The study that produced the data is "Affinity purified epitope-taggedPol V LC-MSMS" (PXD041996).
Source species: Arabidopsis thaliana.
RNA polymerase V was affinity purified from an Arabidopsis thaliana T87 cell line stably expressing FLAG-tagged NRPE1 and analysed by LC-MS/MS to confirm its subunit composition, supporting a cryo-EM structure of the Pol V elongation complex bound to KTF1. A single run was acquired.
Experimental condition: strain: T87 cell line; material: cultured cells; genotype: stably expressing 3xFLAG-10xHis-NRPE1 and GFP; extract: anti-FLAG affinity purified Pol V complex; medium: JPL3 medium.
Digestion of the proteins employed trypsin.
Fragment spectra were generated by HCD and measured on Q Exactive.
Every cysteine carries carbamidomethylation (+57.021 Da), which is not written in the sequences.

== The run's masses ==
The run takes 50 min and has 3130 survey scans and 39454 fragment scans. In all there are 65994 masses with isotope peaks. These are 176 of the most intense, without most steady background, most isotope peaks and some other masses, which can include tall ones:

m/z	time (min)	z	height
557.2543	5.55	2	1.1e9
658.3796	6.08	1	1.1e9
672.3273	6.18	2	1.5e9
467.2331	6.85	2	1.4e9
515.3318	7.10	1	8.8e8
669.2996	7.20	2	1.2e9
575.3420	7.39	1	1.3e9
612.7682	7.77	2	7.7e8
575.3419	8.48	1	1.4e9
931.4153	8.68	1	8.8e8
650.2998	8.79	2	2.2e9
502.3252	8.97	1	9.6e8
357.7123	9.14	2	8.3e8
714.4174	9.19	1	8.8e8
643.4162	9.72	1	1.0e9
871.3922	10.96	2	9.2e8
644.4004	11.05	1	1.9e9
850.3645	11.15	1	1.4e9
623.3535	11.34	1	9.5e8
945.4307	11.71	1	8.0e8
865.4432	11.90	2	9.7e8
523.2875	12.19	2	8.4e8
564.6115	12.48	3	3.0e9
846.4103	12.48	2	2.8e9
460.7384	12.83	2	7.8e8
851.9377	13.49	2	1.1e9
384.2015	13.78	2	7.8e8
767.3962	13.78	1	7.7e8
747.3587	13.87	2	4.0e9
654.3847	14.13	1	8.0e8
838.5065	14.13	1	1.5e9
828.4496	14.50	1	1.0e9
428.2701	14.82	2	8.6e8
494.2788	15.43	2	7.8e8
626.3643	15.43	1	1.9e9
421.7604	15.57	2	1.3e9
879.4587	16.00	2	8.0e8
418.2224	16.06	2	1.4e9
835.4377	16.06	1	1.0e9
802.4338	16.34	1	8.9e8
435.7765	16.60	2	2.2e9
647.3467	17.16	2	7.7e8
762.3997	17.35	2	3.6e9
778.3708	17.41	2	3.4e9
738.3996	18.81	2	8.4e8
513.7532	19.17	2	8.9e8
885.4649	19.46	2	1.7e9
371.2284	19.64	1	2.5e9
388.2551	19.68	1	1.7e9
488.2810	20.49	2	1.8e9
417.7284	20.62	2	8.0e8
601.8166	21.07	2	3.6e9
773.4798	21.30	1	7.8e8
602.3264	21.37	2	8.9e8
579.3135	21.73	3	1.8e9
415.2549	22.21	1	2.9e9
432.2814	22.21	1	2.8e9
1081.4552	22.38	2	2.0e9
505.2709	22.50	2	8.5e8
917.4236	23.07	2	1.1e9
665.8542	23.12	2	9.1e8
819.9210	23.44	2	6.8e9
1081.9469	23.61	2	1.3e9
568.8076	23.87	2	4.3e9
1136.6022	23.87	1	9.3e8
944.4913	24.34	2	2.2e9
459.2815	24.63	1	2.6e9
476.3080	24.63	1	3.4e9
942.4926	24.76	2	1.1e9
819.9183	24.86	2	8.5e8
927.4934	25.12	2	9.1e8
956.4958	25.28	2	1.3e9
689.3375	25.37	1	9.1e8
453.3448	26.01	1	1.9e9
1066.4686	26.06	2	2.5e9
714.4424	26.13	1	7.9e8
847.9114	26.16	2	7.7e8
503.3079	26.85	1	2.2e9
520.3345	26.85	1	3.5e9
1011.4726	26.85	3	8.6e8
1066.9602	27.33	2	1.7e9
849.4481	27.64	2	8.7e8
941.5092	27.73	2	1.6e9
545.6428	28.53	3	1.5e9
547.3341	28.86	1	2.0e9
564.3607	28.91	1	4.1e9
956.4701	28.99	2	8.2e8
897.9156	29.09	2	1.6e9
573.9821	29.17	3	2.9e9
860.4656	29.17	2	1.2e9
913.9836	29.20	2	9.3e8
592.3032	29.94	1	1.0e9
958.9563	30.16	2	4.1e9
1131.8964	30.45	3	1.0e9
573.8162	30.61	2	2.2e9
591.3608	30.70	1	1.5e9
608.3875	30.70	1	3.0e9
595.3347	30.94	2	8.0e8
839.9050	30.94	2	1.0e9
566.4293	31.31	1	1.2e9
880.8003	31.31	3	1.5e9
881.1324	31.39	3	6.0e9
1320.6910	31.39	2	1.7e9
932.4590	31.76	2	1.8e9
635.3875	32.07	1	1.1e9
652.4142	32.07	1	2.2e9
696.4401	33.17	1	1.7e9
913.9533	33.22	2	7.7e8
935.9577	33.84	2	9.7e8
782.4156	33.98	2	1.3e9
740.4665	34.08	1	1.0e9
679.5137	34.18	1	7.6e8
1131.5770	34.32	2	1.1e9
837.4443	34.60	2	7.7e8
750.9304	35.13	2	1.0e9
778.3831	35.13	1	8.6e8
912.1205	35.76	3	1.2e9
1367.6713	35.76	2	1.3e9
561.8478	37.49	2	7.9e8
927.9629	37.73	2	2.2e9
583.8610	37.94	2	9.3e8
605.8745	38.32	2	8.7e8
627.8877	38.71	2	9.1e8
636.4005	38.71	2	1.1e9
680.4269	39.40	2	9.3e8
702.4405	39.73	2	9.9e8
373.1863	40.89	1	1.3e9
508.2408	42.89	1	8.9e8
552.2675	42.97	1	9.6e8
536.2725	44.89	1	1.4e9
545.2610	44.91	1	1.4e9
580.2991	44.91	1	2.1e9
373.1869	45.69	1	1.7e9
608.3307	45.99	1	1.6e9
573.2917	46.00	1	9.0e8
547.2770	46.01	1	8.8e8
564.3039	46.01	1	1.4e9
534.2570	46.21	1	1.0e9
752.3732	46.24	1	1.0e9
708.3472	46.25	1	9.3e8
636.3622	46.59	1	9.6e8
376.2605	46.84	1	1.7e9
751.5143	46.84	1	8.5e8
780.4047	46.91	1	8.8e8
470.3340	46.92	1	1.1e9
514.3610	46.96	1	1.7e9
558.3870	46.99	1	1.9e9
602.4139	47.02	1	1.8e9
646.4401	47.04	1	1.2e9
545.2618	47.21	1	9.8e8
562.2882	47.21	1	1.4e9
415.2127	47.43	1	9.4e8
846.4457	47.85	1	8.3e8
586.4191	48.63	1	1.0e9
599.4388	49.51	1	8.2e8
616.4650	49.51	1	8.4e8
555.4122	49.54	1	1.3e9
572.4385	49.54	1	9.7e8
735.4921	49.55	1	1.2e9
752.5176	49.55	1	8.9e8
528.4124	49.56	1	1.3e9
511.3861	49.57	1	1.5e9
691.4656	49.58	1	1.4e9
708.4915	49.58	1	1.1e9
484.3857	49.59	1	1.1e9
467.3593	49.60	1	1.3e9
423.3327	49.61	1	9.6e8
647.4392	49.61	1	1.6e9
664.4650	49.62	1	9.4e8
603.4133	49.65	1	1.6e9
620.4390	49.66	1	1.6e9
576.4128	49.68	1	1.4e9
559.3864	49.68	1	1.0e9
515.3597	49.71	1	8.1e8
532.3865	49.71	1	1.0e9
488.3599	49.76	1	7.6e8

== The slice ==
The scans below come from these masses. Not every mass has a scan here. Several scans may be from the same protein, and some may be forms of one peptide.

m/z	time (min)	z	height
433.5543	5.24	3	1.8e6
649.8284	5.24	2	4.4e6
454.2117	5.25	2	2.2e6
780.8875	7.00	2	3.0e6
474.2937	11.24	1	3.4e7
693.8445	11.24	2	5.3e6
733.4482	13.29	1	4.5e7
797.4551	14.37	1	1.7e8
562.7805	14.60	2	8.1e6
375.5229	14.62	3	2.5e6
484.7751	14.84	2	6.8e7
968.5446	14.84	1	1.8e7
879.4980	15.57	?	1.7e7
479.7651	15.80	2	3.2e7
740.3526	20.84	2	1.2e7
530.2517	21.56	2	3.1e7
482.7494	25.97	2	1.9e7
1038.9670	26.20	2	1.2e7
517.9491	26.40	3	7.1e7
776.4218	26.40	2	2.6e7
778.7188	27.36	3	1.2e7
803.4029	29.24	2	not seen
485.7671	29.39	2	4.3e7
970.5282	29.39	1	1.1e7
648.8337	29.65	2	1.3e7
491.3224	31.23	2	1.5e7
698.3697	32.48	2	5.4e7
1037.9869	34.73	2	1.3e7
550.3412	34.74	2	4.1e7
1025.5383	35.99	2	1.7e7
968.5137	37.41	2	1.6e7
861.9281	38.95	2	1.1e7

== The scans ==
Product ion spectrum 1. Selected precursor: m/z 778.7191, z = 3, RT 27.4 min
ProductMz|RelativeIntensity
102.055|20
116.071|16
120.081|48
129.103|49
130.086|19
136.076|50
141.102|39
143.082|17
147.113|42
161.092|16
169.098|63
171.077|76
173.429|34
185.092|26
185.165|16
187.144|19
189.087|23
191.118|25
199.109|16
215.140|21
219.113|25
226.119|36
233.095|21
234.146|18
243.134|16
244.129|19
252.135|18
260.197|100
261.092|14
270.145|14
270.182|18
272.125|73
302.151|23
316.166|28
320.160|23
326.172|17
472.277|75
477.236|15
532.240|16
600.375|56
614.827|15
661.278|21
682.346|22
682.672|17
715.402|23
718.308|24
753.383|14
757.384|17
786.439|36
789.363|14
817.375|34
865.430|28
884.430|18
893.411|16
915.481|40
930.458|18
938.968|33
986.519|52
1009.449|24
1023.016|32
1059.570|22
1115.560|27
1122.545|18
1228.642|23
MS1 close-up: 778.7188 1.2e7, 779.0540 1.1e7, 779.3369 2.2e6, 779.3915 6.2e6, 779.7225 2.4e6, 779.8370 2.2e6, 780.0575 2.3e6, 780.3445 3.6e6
Candidate: STTPAFSEEGVLEAEADKPDIK
Match confidence: 99%
Competing matches: none found
Fragment matches: 260.197 is y2; 171.077 is b2-18; 472.277 is y4; 272.125 is b3-18; 169.098 is int. PA; 600.375 is y5; 986.519 is y9; 129.103 is y1-18; 120.081 is immonium F; 147.113 is y1; 915.481 is y8; 141.102 is int. PA-28; 786.439 is y7; 938.968 is y17^2; 1023.016 is y19^2; 316.166 is int. PAF; 865.430 is y16^2; 1115.560 is y10; 191.118 is int. AF-28; 219.113 is int. AF; 715.402 is y6; 1228.642 is y11; 189.087 is b2; 682.346 is y19^3; 215.140 is int. LE-28; 102.055 is immonium E; 130.086 is y1-17; 244.129 is int. DK; 252.135 is int. TPA-18; 270.182 is int. GVL; 930.458 is y17-17^2; 757.384 is y14^2; 326.172 is int. PDI; 199.109 is int. TP; 161.092 is a2; 243.134 is int. LE; 532.240 is int. PAFSE; 614.827 is y11^2; 270.145 is int. TPA

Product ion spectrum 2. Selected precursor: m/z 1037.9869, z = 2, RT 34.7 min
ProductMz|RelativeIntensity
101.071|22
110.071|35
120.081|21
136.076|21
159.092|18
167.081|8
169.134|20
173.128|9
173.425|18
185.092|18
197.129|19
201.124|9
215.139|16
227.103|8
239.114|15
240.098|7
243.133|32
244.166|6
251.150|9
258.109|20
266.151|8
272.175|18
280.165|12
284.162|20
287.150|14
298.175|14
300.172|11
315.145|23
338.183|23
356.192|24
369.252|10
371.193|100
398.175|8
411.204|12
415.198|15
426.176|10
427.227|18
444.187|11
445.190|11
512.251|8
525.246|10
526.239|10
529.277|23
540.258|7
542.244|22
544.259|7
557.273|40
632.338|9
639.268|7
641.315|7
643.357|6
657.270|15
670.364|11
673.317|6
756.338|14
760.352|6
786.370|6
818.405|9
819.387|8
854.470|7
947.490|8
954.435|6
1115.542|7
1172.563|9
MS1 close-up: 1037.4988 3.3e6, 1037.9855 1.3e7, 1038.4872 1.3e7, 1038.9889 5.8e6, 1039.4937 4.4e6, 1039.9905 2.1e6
Candidate: VPSLEDDFGPEAGEYLHTV
Match confidence: 99%
Competing matches: none found
Fragment matches: 110.071 is immonium H; 356.192 is y3; 338.183 is y3-18; 542.244 is int. PSLED; 136.076 is immonium Y; 120.081 is immonium F; 258.109 is int. EAG; 284.162 is b3; 169.134 is a2; 197.129 is b2; 657.270 is int. PSLEDD; 756.338 is b7; 298.175 is int. PSL; 280.165 is int. PSL-18; 632.338 is y5; 818.405 is y7; 201.124 is y2-18; 1172.563 is y11; 266.151 is b3-18; 240.098 is int. EAG-18; 641.315 is b6; 1115.542 is y10

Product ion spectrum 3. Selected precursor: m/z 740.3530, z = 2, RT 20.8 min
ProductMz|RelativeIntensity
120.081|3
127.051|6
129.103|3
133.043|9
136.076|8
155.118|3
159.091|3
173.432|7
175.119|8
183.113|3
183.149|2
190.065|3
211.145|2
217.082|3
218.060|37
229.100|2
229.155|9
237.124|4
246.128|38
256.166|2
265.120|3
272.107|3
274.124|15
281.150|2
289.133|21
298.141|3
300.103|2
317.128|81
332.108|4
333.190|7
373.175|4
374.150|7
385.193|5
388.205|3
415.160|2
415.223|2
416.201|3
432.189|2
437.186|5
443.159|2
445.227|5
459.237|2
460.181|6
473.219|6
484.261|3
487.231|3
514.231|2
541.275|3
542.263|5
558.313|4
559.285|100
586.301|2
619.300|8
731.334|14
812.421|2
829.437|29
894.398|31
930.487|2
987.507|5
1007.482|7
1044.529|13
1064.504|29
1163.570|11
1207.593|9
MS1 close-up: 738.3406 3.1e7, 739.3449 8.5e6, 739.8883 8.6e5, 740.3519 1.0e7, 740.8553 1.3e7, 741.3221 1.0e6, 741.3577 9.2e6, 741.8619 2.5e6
Candidate: CGVVGIYGDPEASR
Match confidence: 99%
Competing matches: none found
Fragment matches: 559.285 is y5; 317.128 is b3; 218.060 is b2; 894.398 is y8; 1064.504 is y10; 289.133 is a3; 731.334 is y7; 1163.570 is y11; 133.043 is a1; 175.119 is y1; 136.076 is immonium Y; 333.190 is y3; 1007.482 is y9; 473.219 is b5; 445.227 is a5; 542.263 is y5-17; 388.205 is a4; 190.065 is a2; 541.275 is y5-18; 416.201 is b4; 298.141 is int. PEA; 586.301 is b6; 256.166 is int. GVV

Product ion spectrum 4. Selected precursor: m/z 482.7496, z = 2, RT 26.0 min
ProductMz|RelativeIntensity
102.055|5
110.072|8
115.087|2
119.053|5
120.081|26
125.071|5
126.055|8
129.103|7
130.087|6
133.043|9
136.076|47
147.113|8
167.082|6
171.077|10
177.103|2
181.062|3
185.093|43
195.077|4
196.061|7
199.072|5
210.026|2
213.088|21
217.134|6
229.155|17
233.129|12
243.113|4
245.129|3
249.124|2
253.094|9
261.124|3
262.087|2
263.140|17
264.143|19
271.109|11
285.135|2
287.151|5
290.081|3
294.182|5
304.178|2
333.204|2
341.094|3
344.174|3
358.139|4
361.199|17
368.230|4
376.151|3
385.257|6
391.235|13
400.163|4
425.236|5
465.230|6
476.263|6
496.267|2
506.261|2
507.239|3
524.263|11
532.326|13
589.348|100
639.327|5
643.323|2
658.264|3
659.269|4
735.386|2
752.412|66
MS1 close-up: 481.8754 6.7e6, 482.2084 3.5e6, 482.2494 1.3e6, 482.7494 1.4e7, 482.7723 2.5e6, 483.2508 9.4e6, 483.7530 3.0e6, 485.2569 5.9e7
Candidate: DPYGFRPL
Match confidence: 99%
Competing matches: none found
Fragment matches: 589.348 is y5; 752.412 is y6; 136.076 is immonium Y; 185.093 is a2; 120.081 is immonium F; 213.088 is b2; 361.199 is int. GFR; 229.155 is y2; 532.326 is y4; 233.129 is int. PY-28; 524.263 is int. YGFR; 385.257 is y3; 425.236 is y7^2; 368.230 is y3-17; 195.077 is b2-18; 358.139 is b3-18; 376.151 is b3; 261.124 is int. PY; 304.178 is int. FR; 735.386 is y6-17

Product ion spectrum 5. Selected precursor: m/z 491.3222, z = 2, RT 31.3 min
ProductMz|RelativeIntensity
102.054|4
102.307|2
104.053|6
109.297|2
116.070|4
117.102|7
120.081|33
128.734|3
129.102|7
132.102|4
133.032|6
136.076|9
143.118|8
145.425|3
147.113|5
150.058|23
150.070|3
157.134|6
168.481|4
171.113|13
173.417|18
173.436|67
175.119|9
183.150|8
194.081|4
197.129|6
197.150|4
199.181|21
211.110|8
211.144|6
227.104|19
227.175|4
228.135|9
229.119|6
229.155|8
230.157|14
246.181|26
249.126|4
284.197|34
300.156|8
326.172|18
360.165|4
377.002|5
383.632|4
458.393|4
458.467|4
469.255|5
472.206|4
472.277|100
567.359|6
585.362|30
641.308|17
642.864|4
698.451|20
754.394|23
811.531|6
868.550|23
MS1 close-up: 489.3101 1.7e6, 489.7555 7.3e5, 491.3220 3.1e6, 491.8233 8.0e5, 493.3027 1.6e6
Candidate: IGLLLPEVK
Match confidence: 99%
Competing matches: none found
Fragment matches: 472.277 is y4; 284.197 is b3; 585.362 is y5; 246.181 is y2; 868.550 is y8; 698.451 is y6; 326.172 is int. PEV; 171.113 is b2; 229.155 is y2-17; 143.118 is a2; 129.102 is y1-18; 811.531 is y7; 147.113 is y1; 102.054 is immonium E

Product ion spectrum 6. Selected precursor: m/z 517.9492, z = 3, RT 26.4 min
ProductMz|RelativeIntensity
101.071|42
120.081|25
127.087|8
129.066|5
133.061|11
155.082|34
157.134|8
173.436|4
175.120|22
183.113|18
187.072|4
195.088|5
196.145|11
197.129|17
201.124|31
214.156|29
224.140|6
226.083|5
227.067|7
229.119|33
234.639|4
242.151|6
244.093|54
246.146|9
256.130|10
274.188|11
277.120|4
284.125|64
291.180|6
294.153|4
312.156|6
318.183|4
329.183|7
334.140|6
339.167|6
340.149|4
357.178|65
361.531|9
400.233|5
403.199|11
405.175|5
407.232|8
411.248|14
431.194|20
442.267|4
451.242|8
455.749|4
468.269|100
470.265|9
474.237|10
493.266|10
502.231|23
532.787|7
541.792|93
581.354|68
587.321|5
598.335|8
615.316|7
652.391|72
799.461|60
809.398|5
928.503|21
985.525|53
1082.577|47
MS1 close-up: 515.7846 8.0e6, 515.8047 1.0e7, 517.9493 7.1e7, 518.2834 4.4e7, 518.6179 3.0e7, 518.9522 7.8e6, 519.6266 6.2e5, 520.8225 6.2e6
Candidate: LDQLPGEFAIGHVR
Match confidence: 99%
Competing matches: none found
Fragment matches: 468.269 is y4; 541.792 is y10^2; 652.391 is y6; 581.354 is y5; 357.178 is b3; 284.125 is int. PGE; 799.461 is y7; 244.093 is int. DQ; 985.525 is y9; 1082.577 is y10; 101.071 is immonium Q; 155.082 is int. PG; 229.119 is b2; 201.124 is a2; 214.156 is int. QL-28; 120.081 is immonium F; 502.231 is int. PGEFA; 175.120 is y1; 928.503 is y8; 431.194 is int. PGEF; 411.248 is y3; 274.188 is y2; 493.266 is y9^2; 470.265 is b4; 598.335 is y11^2; 451.242 is y4-17; 127.087 is int. PG-28; 615.316 is int. PGEFAI; 532.787 is y10-18^2; 329.183 is a3; 334.140 is int. GEF; 242.151 is int. QL; 291.180 is y5^2; 339.167 is b3-18; 400.233 is y7^2; 195.088 is int. GH; 405.175 is int. GEFA; 234.639 is y4^2; 442.267 is a4; 277.120 is int. EF; 340.149 is b3-17; 455.749 is y8-18^2; 187.072 is int. GE; 318.183 is y6-17^2

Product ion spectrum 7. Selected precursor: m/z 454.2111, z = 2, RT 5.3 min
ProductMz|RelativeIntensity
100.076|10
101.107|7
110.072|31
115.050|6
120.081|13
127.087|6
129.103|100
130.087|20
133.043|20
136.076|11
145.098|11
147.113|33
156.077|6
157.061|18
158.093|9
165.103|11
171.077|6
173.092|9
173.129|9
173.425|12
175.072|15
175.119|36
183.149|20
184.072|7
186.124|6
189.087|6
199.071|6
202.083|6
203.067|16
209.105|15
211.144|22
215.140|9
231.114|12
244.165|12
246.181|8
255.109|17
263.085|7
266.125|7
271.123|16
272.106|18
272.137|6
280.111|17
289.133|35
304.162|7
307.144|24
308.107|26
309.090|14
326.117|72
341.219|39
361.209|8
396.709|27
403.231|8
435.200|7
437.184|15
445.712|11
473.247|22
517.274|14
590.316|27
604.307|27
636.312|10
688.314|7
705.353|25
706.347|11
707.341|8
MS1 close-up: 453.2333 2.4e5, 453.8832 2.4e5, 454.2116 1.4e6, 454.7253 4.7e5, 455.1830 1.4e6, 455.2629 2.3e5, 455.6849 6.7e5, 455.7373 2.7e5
Candidate: SDTSNVER
Match confidence: 99%
Competing matches: none found
Fragment matches: 175.119 is y1; 604.307 is y5; 705.353 is y6; 203.067 is b2; 175.072 is a2; 517.274 is y4; 158.093 is y1-17; 403.231 is y3; 304.162 is y2

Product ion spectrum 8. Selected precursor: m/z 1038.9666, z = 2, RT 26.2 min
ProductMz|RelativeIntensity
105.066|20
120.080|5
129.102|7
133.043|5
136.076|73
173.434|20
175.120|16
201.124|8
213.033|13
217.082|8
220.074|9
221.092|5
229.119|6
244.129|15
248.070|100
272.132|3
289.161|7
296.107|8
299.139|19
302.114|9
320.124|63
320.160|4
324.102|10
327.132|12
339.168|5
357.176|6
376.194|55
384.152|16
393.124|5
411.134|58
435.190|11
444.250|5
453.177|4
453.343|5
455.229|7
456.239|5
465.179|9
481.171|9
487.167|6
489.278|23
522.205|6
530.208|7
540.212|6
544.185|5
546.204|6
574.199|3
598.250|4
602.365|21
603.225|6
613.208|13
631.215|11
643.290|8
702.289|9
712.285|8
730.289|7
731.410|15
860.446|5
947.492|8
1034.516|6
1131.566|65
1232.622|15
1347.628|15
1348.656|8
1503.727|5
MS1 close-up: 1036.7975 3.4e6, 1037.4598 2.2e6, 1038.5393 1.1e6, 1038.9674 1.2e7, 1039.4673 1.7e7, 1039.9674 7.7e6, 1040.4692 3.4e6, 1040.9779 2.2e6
Candidate: SCYYGVDTPSSEELISNR
Match confidence: 99%
Competing matches: none found
Fragment matches: 248.070 is b2; 136.076 is immonium Y; 1131.566 is y10; 411.134 is b3; 376.194 is y3; 489.278 is y4; 602.365 is y5; 299.139 is int. YY-28; 175.120 is y1; 1232.622 is y11; 1347.628 is y12; 731.410 is y6; 613.208 is b5-18; 327.132 is int. YY; 435.190 is int. YGVD; 631.215 is b5; 324.102 is int. CY; 702.289 is a6; 220.074 is a2; 201.124 is int. IS; 947.492 is y8; 643.290 is int. PSSEEL; 712.285 is b6-18; 217.082 is int. DT; 296.107 is int. CY-28; 530.208 is int. PSSEE; 289.161 is y2; 730.289 is b6; 1034.516 is y9; 487.167 is int. CYY; 546.204 is a4; 603.225 is a5; 221.092 is int. YG; 1503.727 is y14; 133.043 is immonium C(cam); 393.124 is b3-18; 860.446 is y7; 544.185 is int. CYYG; 320.160 is int. YGV; 574.199 is b4; 272.132 is y2-17

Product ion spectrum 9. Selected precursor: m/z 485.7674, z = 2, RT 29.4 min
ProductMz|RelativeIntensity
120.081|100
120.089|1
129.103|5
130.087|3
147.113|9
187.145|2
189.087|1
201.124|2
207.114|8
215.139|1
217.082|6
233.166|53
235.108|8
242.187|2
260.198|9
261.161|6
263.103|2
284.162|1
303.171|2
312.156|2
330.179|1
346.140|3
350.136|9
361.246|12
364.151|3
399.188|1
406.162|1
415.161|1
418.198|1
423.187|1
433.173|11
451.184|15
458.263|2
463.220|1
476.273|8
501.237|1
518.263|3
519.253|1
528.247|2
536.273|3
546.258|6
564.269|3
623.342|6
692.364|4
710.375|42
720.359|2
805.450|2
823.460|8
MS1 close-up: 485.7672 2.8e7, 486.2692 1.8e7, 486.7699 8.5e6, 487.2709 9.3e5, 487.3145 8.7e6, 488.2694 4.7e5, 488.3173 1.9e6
Candidate: FLSFDTLK
Match confidence: 99%
Competing matches: none found
Fragment matches: 120.081 is immonium F; 233.166 is a2; 710.375 is y6; 451.184 is int. SFDT; 361.246 is y3; 260.198 is y2; 350.136 is int. SFD; 147.113 is y1; 207.114 is int. SF-28; 823.460 is y7; 235.108 is int. SF; 476.273 is y4; 261.161 is b2; 623.342 is y5; 217.082 is int. DT; 129.103 is y1-18; 692.364 is y6-18; 130.087 is y1-17; 364.151 is int. FDT; 346.140 is int. FDT-18; 187.145 is int. TL-28; 805.450 is y7-18; 263.103 is int. FD; 242.187 is y2-18; 458.263 is y4-18; 201.124 is int. LS; 303.171 is y5-18^2; 330.179 is b3-18; 215.139 is int. TL; 189.087 is int. DT-28; 463.220 is int. LSFD

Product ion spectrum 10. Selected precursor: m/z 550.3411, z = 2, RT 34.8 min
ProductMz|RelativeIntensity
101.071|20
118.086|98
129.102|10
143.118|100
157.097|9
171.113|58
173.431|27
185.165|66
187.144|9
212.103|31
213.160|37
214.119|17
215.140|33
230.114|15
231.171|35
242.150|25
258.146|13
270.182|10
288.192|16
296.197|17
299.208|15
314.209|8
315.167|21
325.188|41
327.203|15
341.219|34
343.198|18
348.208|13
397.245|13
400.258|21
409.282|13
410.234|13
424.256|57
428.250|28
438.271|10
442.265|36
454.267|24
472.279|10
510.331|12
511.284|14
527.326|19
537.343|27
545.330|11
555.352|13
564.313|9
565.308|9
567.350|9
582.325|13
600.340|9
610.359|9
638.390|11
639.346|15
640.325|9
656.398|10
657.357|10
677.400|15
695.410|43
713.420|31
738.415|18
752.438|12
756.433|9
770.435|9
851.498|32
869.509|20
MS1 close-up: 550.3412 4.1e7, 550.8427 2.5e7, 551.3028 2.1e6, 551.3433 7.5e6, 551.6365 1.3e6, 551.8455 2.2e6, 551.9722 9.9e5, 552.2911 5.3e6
Candidate: VLQTITGVGLV
Match confidence: 99%
Competing matches: none found
Fragment matches: 143.118 is int. GL-28; 118.086 is y1; 185.165 is a2; 171.113 is int. GL; 424.256 is b4-18; 695.410 is b7-18; 325.188 is int. LQT-18; 213.160 is b2; 442.265 is b4; 231.171 is y2; 341.219 is b3; 215.140 is int. TI; 851.498 is b9-18; 212.103 is int. QT-18; 713.420 is b7; 537.343 is b5-18; 242.150 is int. LQ; 315.167 is int. TGVG; 101.071 is immonium Q; 869.509 is b9; 343.198 is int. LQT; 214.119 is int. GVG; 288.192 is y3; 230.114 is int. QT; 327.203 is int. GVGL; 258.146 is int. TGV; 555.352 is b5; 545.330 is y6; 638.390 is b6-18; 270.182 is y3-18; 129.102 is int. GV-28; 656.398 is b6; 187.144 is int. TI-28; 157.097 is int. GV

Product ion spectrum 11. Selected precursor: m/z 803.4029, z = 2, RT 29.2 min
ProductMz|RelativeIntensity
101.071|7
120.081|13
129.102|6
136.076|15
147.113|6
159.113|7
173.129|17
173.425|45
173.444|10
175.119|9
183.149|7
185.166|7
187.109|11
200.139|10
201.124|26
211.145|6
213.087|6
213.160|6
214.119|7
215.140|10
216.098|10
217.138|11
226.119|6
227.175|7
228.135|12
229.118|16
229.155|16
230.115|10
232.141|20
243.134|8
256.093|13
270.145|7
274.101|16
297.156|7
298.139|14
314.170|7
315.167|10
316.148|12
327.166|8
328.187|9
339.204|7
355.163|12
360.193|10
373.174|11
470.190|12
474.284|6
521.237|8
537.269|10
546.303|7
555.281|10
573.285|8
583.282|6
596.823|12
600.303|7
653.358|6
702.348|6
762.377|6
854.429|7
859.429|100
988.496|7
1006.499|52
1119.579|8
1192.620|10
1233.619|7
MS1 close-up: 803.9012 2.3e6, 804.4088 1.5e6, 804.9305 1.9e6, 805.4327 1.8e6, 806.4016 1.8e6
Candidate: GDTVNIFPGAISSDGR
Match confidence: 99%
Competing matches: none found
Fragment matches: 859.429 is y9; 1006.499 is y10; 232.141 is y2; 274.101 is b3; 120.081 is immonium F; 256.093 is b3-18; 355.163 is b4-18; 470.190 is b5-17; 373.174 is b4; 315.167 is int. TVN; 175.119 is y1; 521.237 is y5; 1119.579 is y11; 339.204 is int. PGAI; 600.303 is b6; 297.156 is int. TVN-18; 988.496 is y10-18; 1233.619 is y12; 583.282 is b6-17; 226.119 is int. PGA; 762.377 is y8

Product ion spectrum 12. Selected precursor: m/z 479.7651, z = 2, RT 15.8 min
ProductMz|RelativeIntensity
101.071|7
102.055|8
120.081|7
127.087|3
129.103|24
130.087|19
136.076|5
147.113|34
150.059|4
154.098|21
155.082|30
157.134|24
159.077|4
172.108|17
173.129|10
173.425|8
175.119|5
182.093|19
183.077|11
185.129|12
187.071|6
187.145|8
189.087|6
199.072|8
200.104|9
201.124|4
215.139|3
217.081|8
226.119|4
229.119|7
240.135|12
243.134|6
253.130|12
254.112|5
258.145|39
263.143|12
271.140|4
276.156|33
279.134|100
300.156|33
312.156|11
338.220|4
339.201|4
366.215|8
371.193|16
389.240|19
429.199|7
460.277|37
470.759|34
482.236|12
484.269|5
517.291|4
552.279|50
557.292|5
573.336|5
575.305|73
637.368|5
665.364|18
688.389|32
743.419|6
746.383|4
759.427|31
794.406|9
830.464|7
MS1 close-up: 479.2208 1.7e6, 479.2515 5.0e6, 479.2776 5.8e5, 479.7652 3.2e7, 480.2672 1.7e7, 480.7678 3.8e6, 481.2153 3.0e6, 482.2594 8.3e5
Candidate: QAALDALEK
Match confidence: 99%
Competing matches: none found
Fragment matches: 575.305 is y5; 552.279 is b6-18; 258.145 is y2-18; 460.277 is y4; 470.759 is parent-18^2; 147.113 is y1; 300.156 is int. ALD; 276.156 is y2; 688.389 is y6; 759.427 is y7; 129.103 is y1-18; 157.134 is int. AL-28; 130.087 is y1-17; 389.240 is y3; 182.093 is b2-18; 665.364 is b7-18; 172.108 is a2; 371.193 is int. AALD; 253.130 is b3-18; 185.129 is int. AL; 183.077 is b2-17; 794.406 is b8-18; 200.104 is b2; 366.215 is b4-18; 102.055 is immonium E; 101.071 is a1; 830.464 is y8; 229.119 is int. LD; 429.199 is int. DALE; 243.134 is int. LE; 187.071 is int. DA; 254.112 is b3-17; 557.292 is y5-18; 271.140 is b3; 201.124 is int. LD-28; 159.077 is int. DA-28; 215.139 is int. LE-28

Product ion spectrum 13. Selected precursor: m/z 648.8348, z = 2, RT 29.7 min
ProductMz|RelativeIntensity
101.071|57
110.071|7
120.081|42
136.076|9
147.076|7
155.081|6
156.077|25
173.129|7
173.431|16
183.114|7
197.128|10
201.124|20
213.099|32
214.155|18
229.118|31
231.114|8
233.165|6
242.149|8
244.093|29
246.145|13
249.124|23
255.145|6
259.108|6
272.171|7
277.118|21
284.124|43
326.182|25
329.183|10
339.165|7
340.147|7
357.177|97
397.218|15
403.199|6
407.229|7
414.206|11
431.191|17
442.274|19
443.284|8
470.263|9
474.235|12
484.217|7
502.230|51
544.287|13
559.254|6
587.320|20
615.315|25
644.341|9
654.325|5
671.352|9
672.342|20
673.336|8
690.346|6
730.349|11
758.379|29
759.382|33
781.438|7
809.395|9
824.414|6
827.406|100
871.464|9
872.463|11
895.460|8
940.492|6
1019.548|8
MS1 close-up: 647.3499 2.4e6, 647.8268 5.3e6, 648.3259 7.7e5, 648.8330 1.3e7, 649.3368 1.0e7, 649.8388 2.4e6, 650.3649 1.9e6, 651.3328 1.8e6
Compared with scan 6, this peptide measures about 255.17 Da lighter. Shared peaks include that scan's b2, b3 and b4. Shifted by that mass: scan 6's y3 to 156.077 (y1 here), y4 to 213.099 (y2 here), y5 to 326.182 (y3 here), y6 to 397.218 (y4 here), y7 to 544.287 (y5 here).
Candidate: LDQLPGEFAIGH
Match confidence: 99%
Competing matches: none found
Fragment matches: 827.406 is y8; 357.177 is b3; 101.071 is immonium Q; 502.230 is int. PGEFA; 284.124 is int. PGE; 120.081 is immonium F; 213.099 is y2; 229.118 is b2; 244.093 is int. DQ; 326.182 is y3; 156.077 is y1; 615.315 is int. PGEFAI; 249.124 is int. EF-28; 277.118 is int. EF; 201.124 is a2; 214.155 is int. QL-28; 431.191 is int. PGEF; 397.218 is y4; 544.287 is y5; 730.349 is y7; 414.206 is y8^2; 329.183 is a3; 809.395 is y8-18; 470.263 is b4; 673.336 is y6; 242.149 is int. QL; 339.165 is b3-18; 340.147 is b3-17; 110.071 is immonium H; 940.492 is y9; 155.081 is int. PG; 259.108 is int. EF-18

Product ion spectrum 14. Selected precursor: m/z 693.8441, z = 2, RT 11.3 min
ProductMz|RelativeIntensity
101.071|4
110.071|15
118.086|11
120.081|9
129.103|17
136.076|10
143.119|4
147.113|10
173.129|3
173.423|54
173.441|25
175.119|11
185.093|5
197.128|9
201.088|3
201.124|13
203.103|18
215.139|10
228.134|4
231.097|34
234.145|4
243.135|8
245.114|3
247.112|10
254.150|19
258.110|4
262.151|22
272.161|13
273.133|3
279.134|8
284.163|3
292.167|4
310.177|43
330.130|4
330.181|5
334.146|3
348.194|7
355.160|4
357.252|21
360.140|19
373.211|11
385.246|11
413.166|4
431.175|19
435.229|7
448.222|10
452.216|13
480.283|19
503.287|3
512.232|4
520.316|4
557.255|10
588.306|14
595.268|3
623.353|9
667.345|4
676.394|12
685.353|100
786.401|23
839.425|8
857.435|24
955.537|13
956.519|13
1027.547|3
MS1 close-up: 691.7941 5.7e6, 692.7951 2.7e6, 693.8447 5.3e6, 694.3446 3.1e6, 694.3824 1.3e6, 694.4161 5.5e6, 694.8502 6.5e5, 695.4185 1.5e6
Candidate: TEEAVATPPAADSK
Match confidence: 99%
Competing matches: none found
Fragment matches: 685.353 is y7; 231.097 is b2; 857.435 is y9; 786.401 is y8; 254.150 is int. VAT-18; 431.175 is b4; 360.140 is b3; 203.103 is a2; 129.103 is y1-18; 588.306 is y6; 272.161 is int. VAT; 956.519 is y10; 452.216 is int. PPAAD; 147.113 is y1; 839.425 is y9-18; 330.130 is int. EEA; 512.232 is b5-18; 667.345 is y7-18; 413.166 is b4-18; 234.145 is y2; 258.110 is int. AAD; 355.160 is int. PAAD; 1027.547 is y11

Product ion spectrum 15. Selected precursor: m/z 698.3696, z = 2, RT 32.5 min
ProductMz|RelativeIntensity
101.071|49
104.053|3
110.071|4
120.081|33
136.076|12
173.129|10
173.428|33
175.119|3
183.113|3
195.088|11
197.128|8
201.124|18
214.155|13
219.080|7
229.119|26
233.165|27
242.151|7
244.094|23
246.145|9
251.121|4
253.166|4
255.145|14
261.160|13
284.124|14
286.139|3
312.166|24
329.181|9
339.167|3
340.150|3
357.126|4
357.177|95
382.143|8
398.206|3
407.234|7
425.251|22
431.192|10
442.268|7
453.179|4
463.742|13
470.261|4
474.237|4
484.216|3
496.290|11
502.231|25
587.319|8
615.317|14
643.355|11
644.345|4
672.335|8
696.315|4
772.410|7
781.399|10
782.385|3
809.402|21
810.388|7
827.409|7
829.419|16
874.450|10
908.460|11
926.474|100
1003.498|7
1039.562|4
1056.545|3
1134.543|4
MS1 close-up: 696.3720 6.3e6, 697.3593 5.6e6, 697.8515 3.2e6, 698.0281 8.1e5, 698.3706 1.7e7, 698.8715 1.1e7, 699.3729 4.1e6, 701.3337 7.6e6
Against scan 13, this peptide measures about 99.07 Da heavier. The peaks in common include that scan's b2, b3 and b4. Moved by the same mass: scan 13's y1 to 255.145 (y2 here), y2 to 312.166 (y3 here), y3 to 425.251 (y4 here), y4 to 496.290 (y5 here), y5 to 643.355 (y6 here).
Candidate: LDQLPGEFAIGHV
Match confidence: 99%
Competing matches: none found
Fragment matches: 926.474 is y9; 357.177 is b3; 101.071 is immonium Q; 120.081 is immonium F; 229.119 is b2; 502.231 is int. PGEFA; 312.166 is y3; 244.094 is int. DQ; 425.251 is y4; 201.124 is a2; 829.419 is y8; 284.124 is int. PGE; 615.317 is int. PGEFAI; 255.145 is y2; 214.155 is int. QL-28; 463.742 is y9^2; 643.355 is y6; 908.460 is y9-18; 195.088 is int. GH; 496.290 is y5; 431.192 is int. PGEF; 329.181 is a3; 442.268 is a4; 772.410 is y7; 242.151 is int. QL; 110.071 is immonium H; 470.261 is b4; 1039.562 is y10; 340.150 is b3-17; 339.167 is b3-18

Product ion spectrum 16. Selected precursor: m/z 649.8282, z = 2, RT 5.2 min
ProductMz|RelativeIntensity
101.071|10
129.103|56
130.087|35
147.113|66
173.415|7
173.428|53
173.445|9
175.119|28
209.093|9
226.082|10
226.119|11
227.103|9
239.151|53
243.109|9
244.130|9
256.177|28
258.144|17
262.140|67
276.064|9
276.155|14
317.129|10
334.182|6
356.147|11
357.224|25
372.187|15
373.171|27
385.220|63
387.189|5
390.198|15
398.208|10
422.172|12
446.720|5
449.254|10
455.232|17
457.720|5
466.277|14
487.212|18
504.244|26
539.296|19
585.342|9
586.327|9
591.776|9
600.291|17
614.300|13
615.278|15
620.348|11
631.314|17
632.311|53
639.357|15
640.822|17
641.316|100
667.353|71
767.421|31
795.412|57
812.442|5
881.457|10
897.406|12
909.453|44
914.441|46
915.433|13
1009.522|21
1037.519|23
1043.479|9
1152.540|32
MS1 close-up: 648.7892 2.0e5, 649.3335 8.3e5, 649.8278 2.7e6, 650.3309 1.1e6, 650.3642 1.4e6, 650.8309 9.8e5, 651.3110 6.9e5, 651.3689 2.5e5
Candidate: VREPGQQNQDK
Match confidence: 99%
Competing matches: none found
Fragment matches: 641.316 is parent-17^2; 667.353 is b6; 262.140 is y2; 147.113 is y1; 385.220 is b3; 795.412 is b7; 129.103 is y1-18; 632.311 is y5; 239.151 is b2-17; 914.441 is y8; 909.453 is b8; 130.087 is y1-17; 1152.540 is b10; 767.421 is a7; 256.177 is b2; 373.171 is y3-17; 504.244 is y4; 357.224 is a3; 1037.519 is b9; 1009.522 is a9; 539.296 is b5; 487.212 is y4-17; 640.822 is parent-18^2; 600.291 is y10^2; 455.232 is b8^2; 639.357 is a6; 615.278 is y5-17; 390.198 is y3; 372.187 is y3-18; 614.300 is y5-18; 897.406 is y8-17; 101.071 is immonium Q; 398.208 is b7^2; 881.457 is a8; 244.130 is y2-18; 243.109 is int. QN; 227.103 is int. EP; 1043.479 is y9; 591.776 is y10-17^2; 209.093 is int. EP-18; 334.182 is b6^2; 457.720 is y8^2; 446.720 is b8-17^2

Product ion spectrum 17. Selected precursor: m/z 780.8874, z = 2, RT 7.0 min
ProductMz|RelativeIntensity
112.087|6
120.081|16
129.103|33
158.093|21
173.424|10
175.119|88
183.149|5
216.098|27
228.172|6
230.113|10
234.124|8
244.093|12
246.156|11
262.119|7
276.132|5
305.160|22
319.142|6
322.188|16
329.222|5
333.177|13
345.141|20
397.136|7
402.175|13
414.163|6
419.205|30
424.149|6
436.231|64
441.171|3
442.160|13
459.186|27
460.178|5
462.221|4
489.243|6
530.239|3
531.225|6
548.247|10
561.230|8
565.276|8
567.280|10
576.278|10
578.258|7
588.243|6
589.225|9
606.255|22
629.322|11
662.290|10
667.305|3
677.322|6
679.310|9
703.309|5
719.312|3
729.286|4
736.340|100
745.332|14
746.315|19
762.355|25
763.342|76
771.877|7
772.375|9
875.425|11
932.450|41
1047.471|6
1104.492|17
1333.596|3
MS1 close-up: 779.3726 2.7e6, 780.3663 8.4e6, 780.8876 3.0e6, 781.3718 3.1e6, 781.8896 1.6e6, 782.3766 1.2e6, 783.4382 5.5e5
Candidate: KVTQGDGPTTSGAADR
Match confidence: 99%
Competing matches: none found
Fragment matches: 175.119 is y1; 932.450 is y10; 216.098 is int. SGA; 158.093 is y1-17; 1104.492 is y12; 629.322 is b6; 875.425 is y9; 576.278 is y6; 772.375 is parent-17^2; 565.276 is b12^2; 771.877 is parent-18^2; 677.322 is y7; 1047.471 is y11; 112.087 is immonium R-17; 489.243 is y5; 228.172 is b2; 329.222 is b3; 667.305 is y14^2; 1333.596 is y14

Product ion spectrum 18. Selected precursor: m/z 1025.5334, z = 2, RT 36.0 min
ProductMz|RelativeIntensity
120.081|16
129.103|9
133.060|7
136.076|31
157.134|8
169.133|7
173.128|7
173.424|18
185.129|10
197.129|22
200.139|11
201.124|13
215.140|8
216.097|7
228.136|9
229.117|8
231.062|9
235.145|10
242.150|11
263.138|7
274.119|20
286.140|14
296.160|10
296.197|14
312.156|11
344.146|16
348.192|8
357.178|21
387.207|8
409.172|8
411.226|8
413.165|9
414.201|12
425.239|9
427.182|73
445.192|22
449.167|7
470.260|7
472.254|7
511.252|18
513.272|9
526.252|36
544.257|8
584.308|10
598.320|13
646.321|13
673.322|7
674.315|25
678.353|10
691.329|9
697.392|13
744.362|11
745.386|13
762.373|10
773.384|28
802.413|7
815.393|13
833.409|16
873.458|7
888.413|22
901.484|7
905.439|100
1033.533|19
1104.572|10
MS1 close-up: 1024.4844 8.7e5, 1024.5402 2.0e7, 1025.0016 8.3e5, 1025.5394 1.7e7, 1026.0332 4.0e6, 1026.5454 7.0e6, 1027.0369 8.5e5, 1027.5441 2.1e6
Candidate: DDITVFAALAKPPTSQYVN
Match confidence: 99%
Competing matches: none found
Fragment matches: 905.439 is y8; 427.182 is b4-18; 526.252 is b5-18; 136.076 is immonium Y; 674.315 is int. PPTSQY; 445.192 is b4; 888.413 is y8-17; 197.129 is int. IT-18; 1033.533 is y9; 511.252 is int. PPTSQ; 833.409 is b8; 344.146 is b3; 120.081 is immonium F; 286.140 is int. PTS; 201.124 is int. TV; 815.393 is b8-18; 745.386 is y14-17^2; 414.201 is int. PTSQ; 744.362 is b7-18; 200.139 is int. AK; 296.160 is int. PPT; 1104.572 is y10; 185.129 is int. AL; 235.145 is int. YV-28; 762.373 is b7; 691.329 is b6; 231.062 is b2; 544.257 is b5; 215.140 is int. IT; 157.134 is int. AL-28; 348.192 is int. TVF; 229.117 is int. DI; 263.138 is int. YV; 133.060 is y1; 216.097 is int. SQ; 173.128 is int. TV-28; 673.322 is b6-18; 901.484 is y17-18^2

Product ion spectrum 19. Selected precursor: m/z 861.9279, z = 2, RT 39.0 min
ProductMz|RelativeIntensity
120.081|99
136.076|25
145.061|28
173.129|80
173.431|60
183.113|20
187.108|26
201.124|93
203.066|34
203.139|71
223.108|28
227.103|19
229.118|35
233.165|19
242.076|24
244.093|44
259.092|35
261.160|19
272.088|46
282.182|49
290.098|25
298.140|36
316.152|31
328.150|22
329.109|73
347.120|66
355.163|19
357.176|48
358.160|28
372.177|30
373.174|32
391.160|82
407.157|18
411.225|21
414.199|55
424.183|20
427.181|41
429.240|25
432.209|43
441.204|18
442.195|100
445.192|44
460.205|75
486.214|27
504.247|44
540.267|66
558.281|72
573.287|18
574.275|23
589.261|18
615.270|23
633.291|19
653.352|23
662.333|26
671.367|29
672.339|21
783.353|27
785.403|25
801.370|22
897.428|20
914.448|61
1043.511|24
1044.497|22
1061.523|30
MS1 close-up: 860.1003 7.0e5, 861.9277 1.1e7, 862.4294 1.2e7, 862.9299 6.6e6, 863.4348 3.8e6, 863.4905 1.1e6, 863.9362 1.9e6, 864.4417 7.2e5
Candidate: LSVEEINEFIGSDSLA
Match confidence: 99%
Competing matches: none found
Fragment matches: 120.081 is immonium F; 201.124 is b2; 391.160 is int. NEF; 173.129 is a2; 558.281 is b5; 203.139 is y2; 540.267 is b5-18; 347.120 is int. GSDS; 914.448 is b8; 282.182 is b3-18; 357.176 is int. EIN; 272.088 is int. SDS-18; 445.192 is int. SVEE; 504.247 is int. INEF; 298.140 is int. SVE-18; 373.174 is int. IGSD; 316.152 is int. SVE; 1061.523 is b9; 372.177 is int. EEI; 671.367 is b6; 358.160 is int. VEE; 662.333 is y7; 290.098 is int. SDS; 429.240 is b4; 785.403 is b7; 1043.511 is b9-18; 653.352 is b6-18; 1044.497 is b9-17; 411.225 is b4-18; 183.113 is b2-18; 897.428 is b8-17

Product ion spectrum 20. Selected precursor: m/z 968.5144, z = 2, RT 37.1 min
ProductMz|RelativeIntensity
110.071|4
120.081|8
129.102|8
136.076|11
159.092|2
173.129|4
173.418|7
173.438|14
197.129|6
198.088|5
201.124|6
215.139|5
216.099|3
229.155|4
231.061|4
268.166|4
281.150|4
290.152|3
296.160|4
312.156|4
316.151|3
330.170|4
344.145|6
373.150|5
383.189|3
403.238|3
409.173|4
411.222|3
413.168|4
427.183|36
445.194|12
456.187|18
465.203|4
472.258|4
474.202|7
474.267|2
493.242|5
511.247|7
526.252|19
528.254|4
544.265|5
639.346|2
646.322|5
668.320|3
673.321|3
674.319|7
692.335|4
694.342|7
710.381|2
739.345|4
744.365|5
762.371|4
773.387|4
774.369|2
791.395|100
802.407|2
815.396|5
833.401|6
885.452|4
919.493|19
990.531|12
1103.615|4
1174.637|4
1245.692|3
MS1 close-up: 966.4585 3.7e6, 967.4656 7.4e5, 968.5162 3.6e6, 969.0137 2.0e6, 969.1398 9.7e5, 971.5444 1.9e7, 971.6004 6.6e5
Against scan 18, this peptide measures about 114.04 Da lighter. Shared peaks include scan 18's b2, b3, b4, b5, b7 and b8. Moved by the same mass: that scan's y8 to 791.395 (y7 here), y9 to 919.493 (y8 here), y10 to 990.531 (y9 here).
Candidate: DDITVFAALAKPPTSQYV
Match confidence: 99%
Competing matches: none found
Fragment matches: 791.395 is y7; 427.183 is b4-18; 526.252 is b5-18; 919.493 is y8; 990.531 is y9; 445.194 is b4; 136.076 is immonium Y; 120.081 is immonium F; 694.342 is y6; 674.319 is int. PPTSQY; 344.145 is b3; 197.129 is int. IT-18; 833.401 is b8; 201.124 is int. TV; 815.396 is b8-18; 544.265 is b5; 215.139 is int. IT; 198.088 is int. SQ-18; 744.365 is b7-18; 173.129 is int. TV-28; 1103.615 is y10; 231.061 is b2; 773.387 is y7-18; 1174.637 is y11; 762.371 is b7; 281.150 is y2; 296.160 is int. PPT; 1245.692 is y12; 290.152 is int. FAA; 673.321 is b6-18; 316.151 is a3; 216.099 is int. SQ; 403.238 is int. FAAL; 774.369 is y7-17

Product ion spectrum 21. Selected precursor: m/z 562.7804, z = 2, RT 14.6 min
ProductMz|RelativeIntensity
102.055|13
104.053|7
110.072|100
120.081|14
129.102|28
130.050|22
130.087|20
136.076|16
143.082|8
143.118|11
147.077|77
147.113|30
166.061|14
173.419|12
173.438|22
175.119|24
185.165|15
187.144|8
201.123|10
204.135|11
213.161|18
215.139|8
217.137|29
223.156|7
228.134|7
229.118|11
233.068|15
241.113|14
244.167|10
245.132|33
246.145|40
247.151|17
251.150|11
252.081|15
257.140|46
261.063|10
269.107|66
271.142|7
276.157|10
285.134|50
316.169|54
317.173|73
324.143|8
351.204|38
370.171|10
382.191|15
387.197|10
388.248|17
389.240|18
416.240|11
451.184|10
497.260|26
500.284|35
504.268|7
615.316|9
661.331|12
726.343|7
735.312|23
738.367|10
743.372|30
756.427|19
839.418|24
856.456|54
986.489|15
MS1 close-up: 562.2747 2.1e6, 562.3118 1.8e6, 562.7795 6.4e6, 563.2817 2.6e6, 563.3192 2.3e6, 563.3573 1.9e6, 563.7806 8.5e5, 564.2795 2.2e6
Candidate: MHLQDLPDR
Match confidence: 99%
Competing matches: none found
Fragment matches: 110.072 is immonium H; 269.107 is b2; 856.456 is y7; 500.284 is y4; 743.372 is y6; 497.260 is y8^2; 175.119 is y1; 382.191 is b3; 241.113 is a2; 370.171 is y3-17; 387.197 is y3; 738.367 is b6; 615.316 is y5; 104.053 is immonium M; 726.343 is y6-17

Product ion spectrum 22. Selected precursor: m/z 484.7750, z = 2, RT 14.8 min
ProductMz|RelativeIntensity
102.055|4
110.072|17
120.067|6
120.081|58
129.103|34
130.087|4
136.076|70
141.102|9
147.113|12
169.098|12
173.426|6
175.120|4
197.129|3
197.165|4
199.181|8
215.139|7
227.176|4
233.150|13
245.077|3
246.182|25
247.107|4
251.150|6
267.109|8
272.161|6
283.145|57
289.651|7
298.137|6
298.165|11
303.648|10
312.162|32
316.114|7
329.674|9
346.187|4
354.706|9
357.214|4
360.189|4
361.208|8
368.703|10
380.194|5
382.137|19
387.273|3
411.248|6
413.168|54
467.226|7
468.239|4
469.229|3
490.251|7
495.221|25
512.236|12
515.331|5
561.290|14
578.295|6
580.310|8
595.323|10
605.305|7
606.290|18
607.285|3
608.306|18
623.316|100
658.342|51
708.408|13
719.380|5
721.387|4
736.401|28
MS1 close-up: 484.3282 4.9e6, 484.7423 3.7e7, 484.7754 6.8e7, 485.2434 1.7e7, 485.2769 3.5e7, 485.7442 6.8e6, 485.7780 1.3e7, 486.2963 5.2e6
Candidate: KLDEHLLT
Match confidence: 90%
Competing matches: none found
Fragment matches: 623.316 is b5; 312.162 is b5^2; 736.401 is b6; 495.221 is int. LDEH; 382.137 is int. DEH; 606.290 is b5-17; 110.072 is immonium H; 708.408 is a6; 233.150 is y2; 595.323 is a5; 303.648 is b5-17^2; 368.703 is b6^2; 215.139 is y2-18; 605.305 is b5-18; 120.067 is y1; 380.194 is int. EHL; 719.380 is b6-17; 357.214 is b3; 360.189 is b6-17^2; 102.055 is y1-18; 469.229 is b4-17

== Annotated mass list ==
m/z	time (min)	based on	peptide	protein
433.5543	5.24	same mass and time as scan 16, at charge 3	VREPGQQNQDK	TSN1
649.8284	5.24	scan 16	VREPGQQNQDK	TSN1
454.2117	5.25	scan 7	SDTSNVER	ILA
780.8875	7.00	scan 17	KVTQGDGPTTSGAADR	TSN1
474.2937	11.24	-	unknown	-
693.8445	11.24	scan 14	TEEAVATPPAADSK	At1g30230 (or a close relative)
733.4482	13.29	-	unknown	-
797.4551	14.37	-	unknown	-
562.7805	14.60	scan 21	MHLQDLPDR	ILA
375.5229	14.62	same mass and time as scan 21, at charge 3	MHLQDLPDR	ILA
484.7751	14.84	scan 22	KLDEHLLT	At1g30230 (or a close relative)
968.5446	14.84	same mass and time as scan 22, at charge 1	KLDEHLLT	At1g30230 (or a close relative)
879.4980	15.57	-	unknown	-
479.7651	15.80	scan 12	QAALDALEK	TSN1 (or a close relative)
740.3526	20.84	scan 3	CGVVGIYGDPEASR	ASE1
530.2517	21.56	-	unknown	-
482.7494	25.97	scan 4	DPYGFRPL	ASE1
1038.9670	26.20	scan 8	SCYYGVDTPSSEELISNR	ASE1
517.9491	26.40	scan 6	LDQLPGEFAIGHVR	ASE1
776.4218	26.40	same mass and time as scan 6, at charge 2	LDQLPGEFAIGHVR	ASE1
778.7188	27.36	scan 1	STTPAFSEEGVLEAEADKPDIK	AMY3
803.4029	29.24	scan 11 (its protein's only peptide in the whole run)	GDTVNIFPGAISSDGR	PUB1 (rests on one peptide)
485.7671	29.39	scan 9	FLSFDTLK	ASE1
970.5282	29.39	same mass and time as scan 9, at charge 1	FLSFDTLK	ASE1
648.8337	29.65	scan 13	LDQLPGEFAIGH	ASE1
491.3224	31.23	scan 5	IGLLLPEVK	ILA
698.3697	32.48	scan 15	LDQLPGEFAIGHV	ASE1
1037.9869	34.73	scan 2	VPSLEDDFGPEAGEYLHTV	TSN1
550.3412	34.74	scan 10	VLQTITGVGLV	ASE1 (or a close relative)
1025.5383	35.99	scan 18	DDITVFAALAKPPTSQYVN	At1g30230
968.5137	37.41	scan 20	DDITVFAALAKPPTSQYV	At1g30230
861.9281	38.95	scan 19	LSVEEINEFIGSDSLA	ASE1

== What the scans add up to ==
- Scans 2, 12, 16 and 17: 4 peptides of Ribonuclease TUDOR 1 (TSN1, Q8VZG7). These scans cover residues 116-126, 459-474, 861-879 and 947-955 of its 991 residues. 1 of the peptides could also come from a close relative.
- Scans 3, 4, 6, 8, 9, 10, 13, 15 and 19: 9 peptides of Amidophosphoribosyltransferase 1, chloroplastic (ASE1, Q9SI61). These scans cover residues 91-104, 131-141, 150-163, 263-270 and 472-513 of its 566 residues. 1 of the peptides could also come from a close relative.
- Scans 5, 7 and 21: 3 peptides of Protein ILITYHIA (ILA, F4I893). These scans cover residues 854-862, 1685-1693 and 1736-1743 of its 2696 residues.
- Scans 14, 18, 20 and 22: 4 peptides of Elongation factor 1-delta 1 (At1g30230, P48006). These scans cover residues 15-22, 34-52 and 85-98 of its 231 residues. 2 of the peptides could also come from a close relative.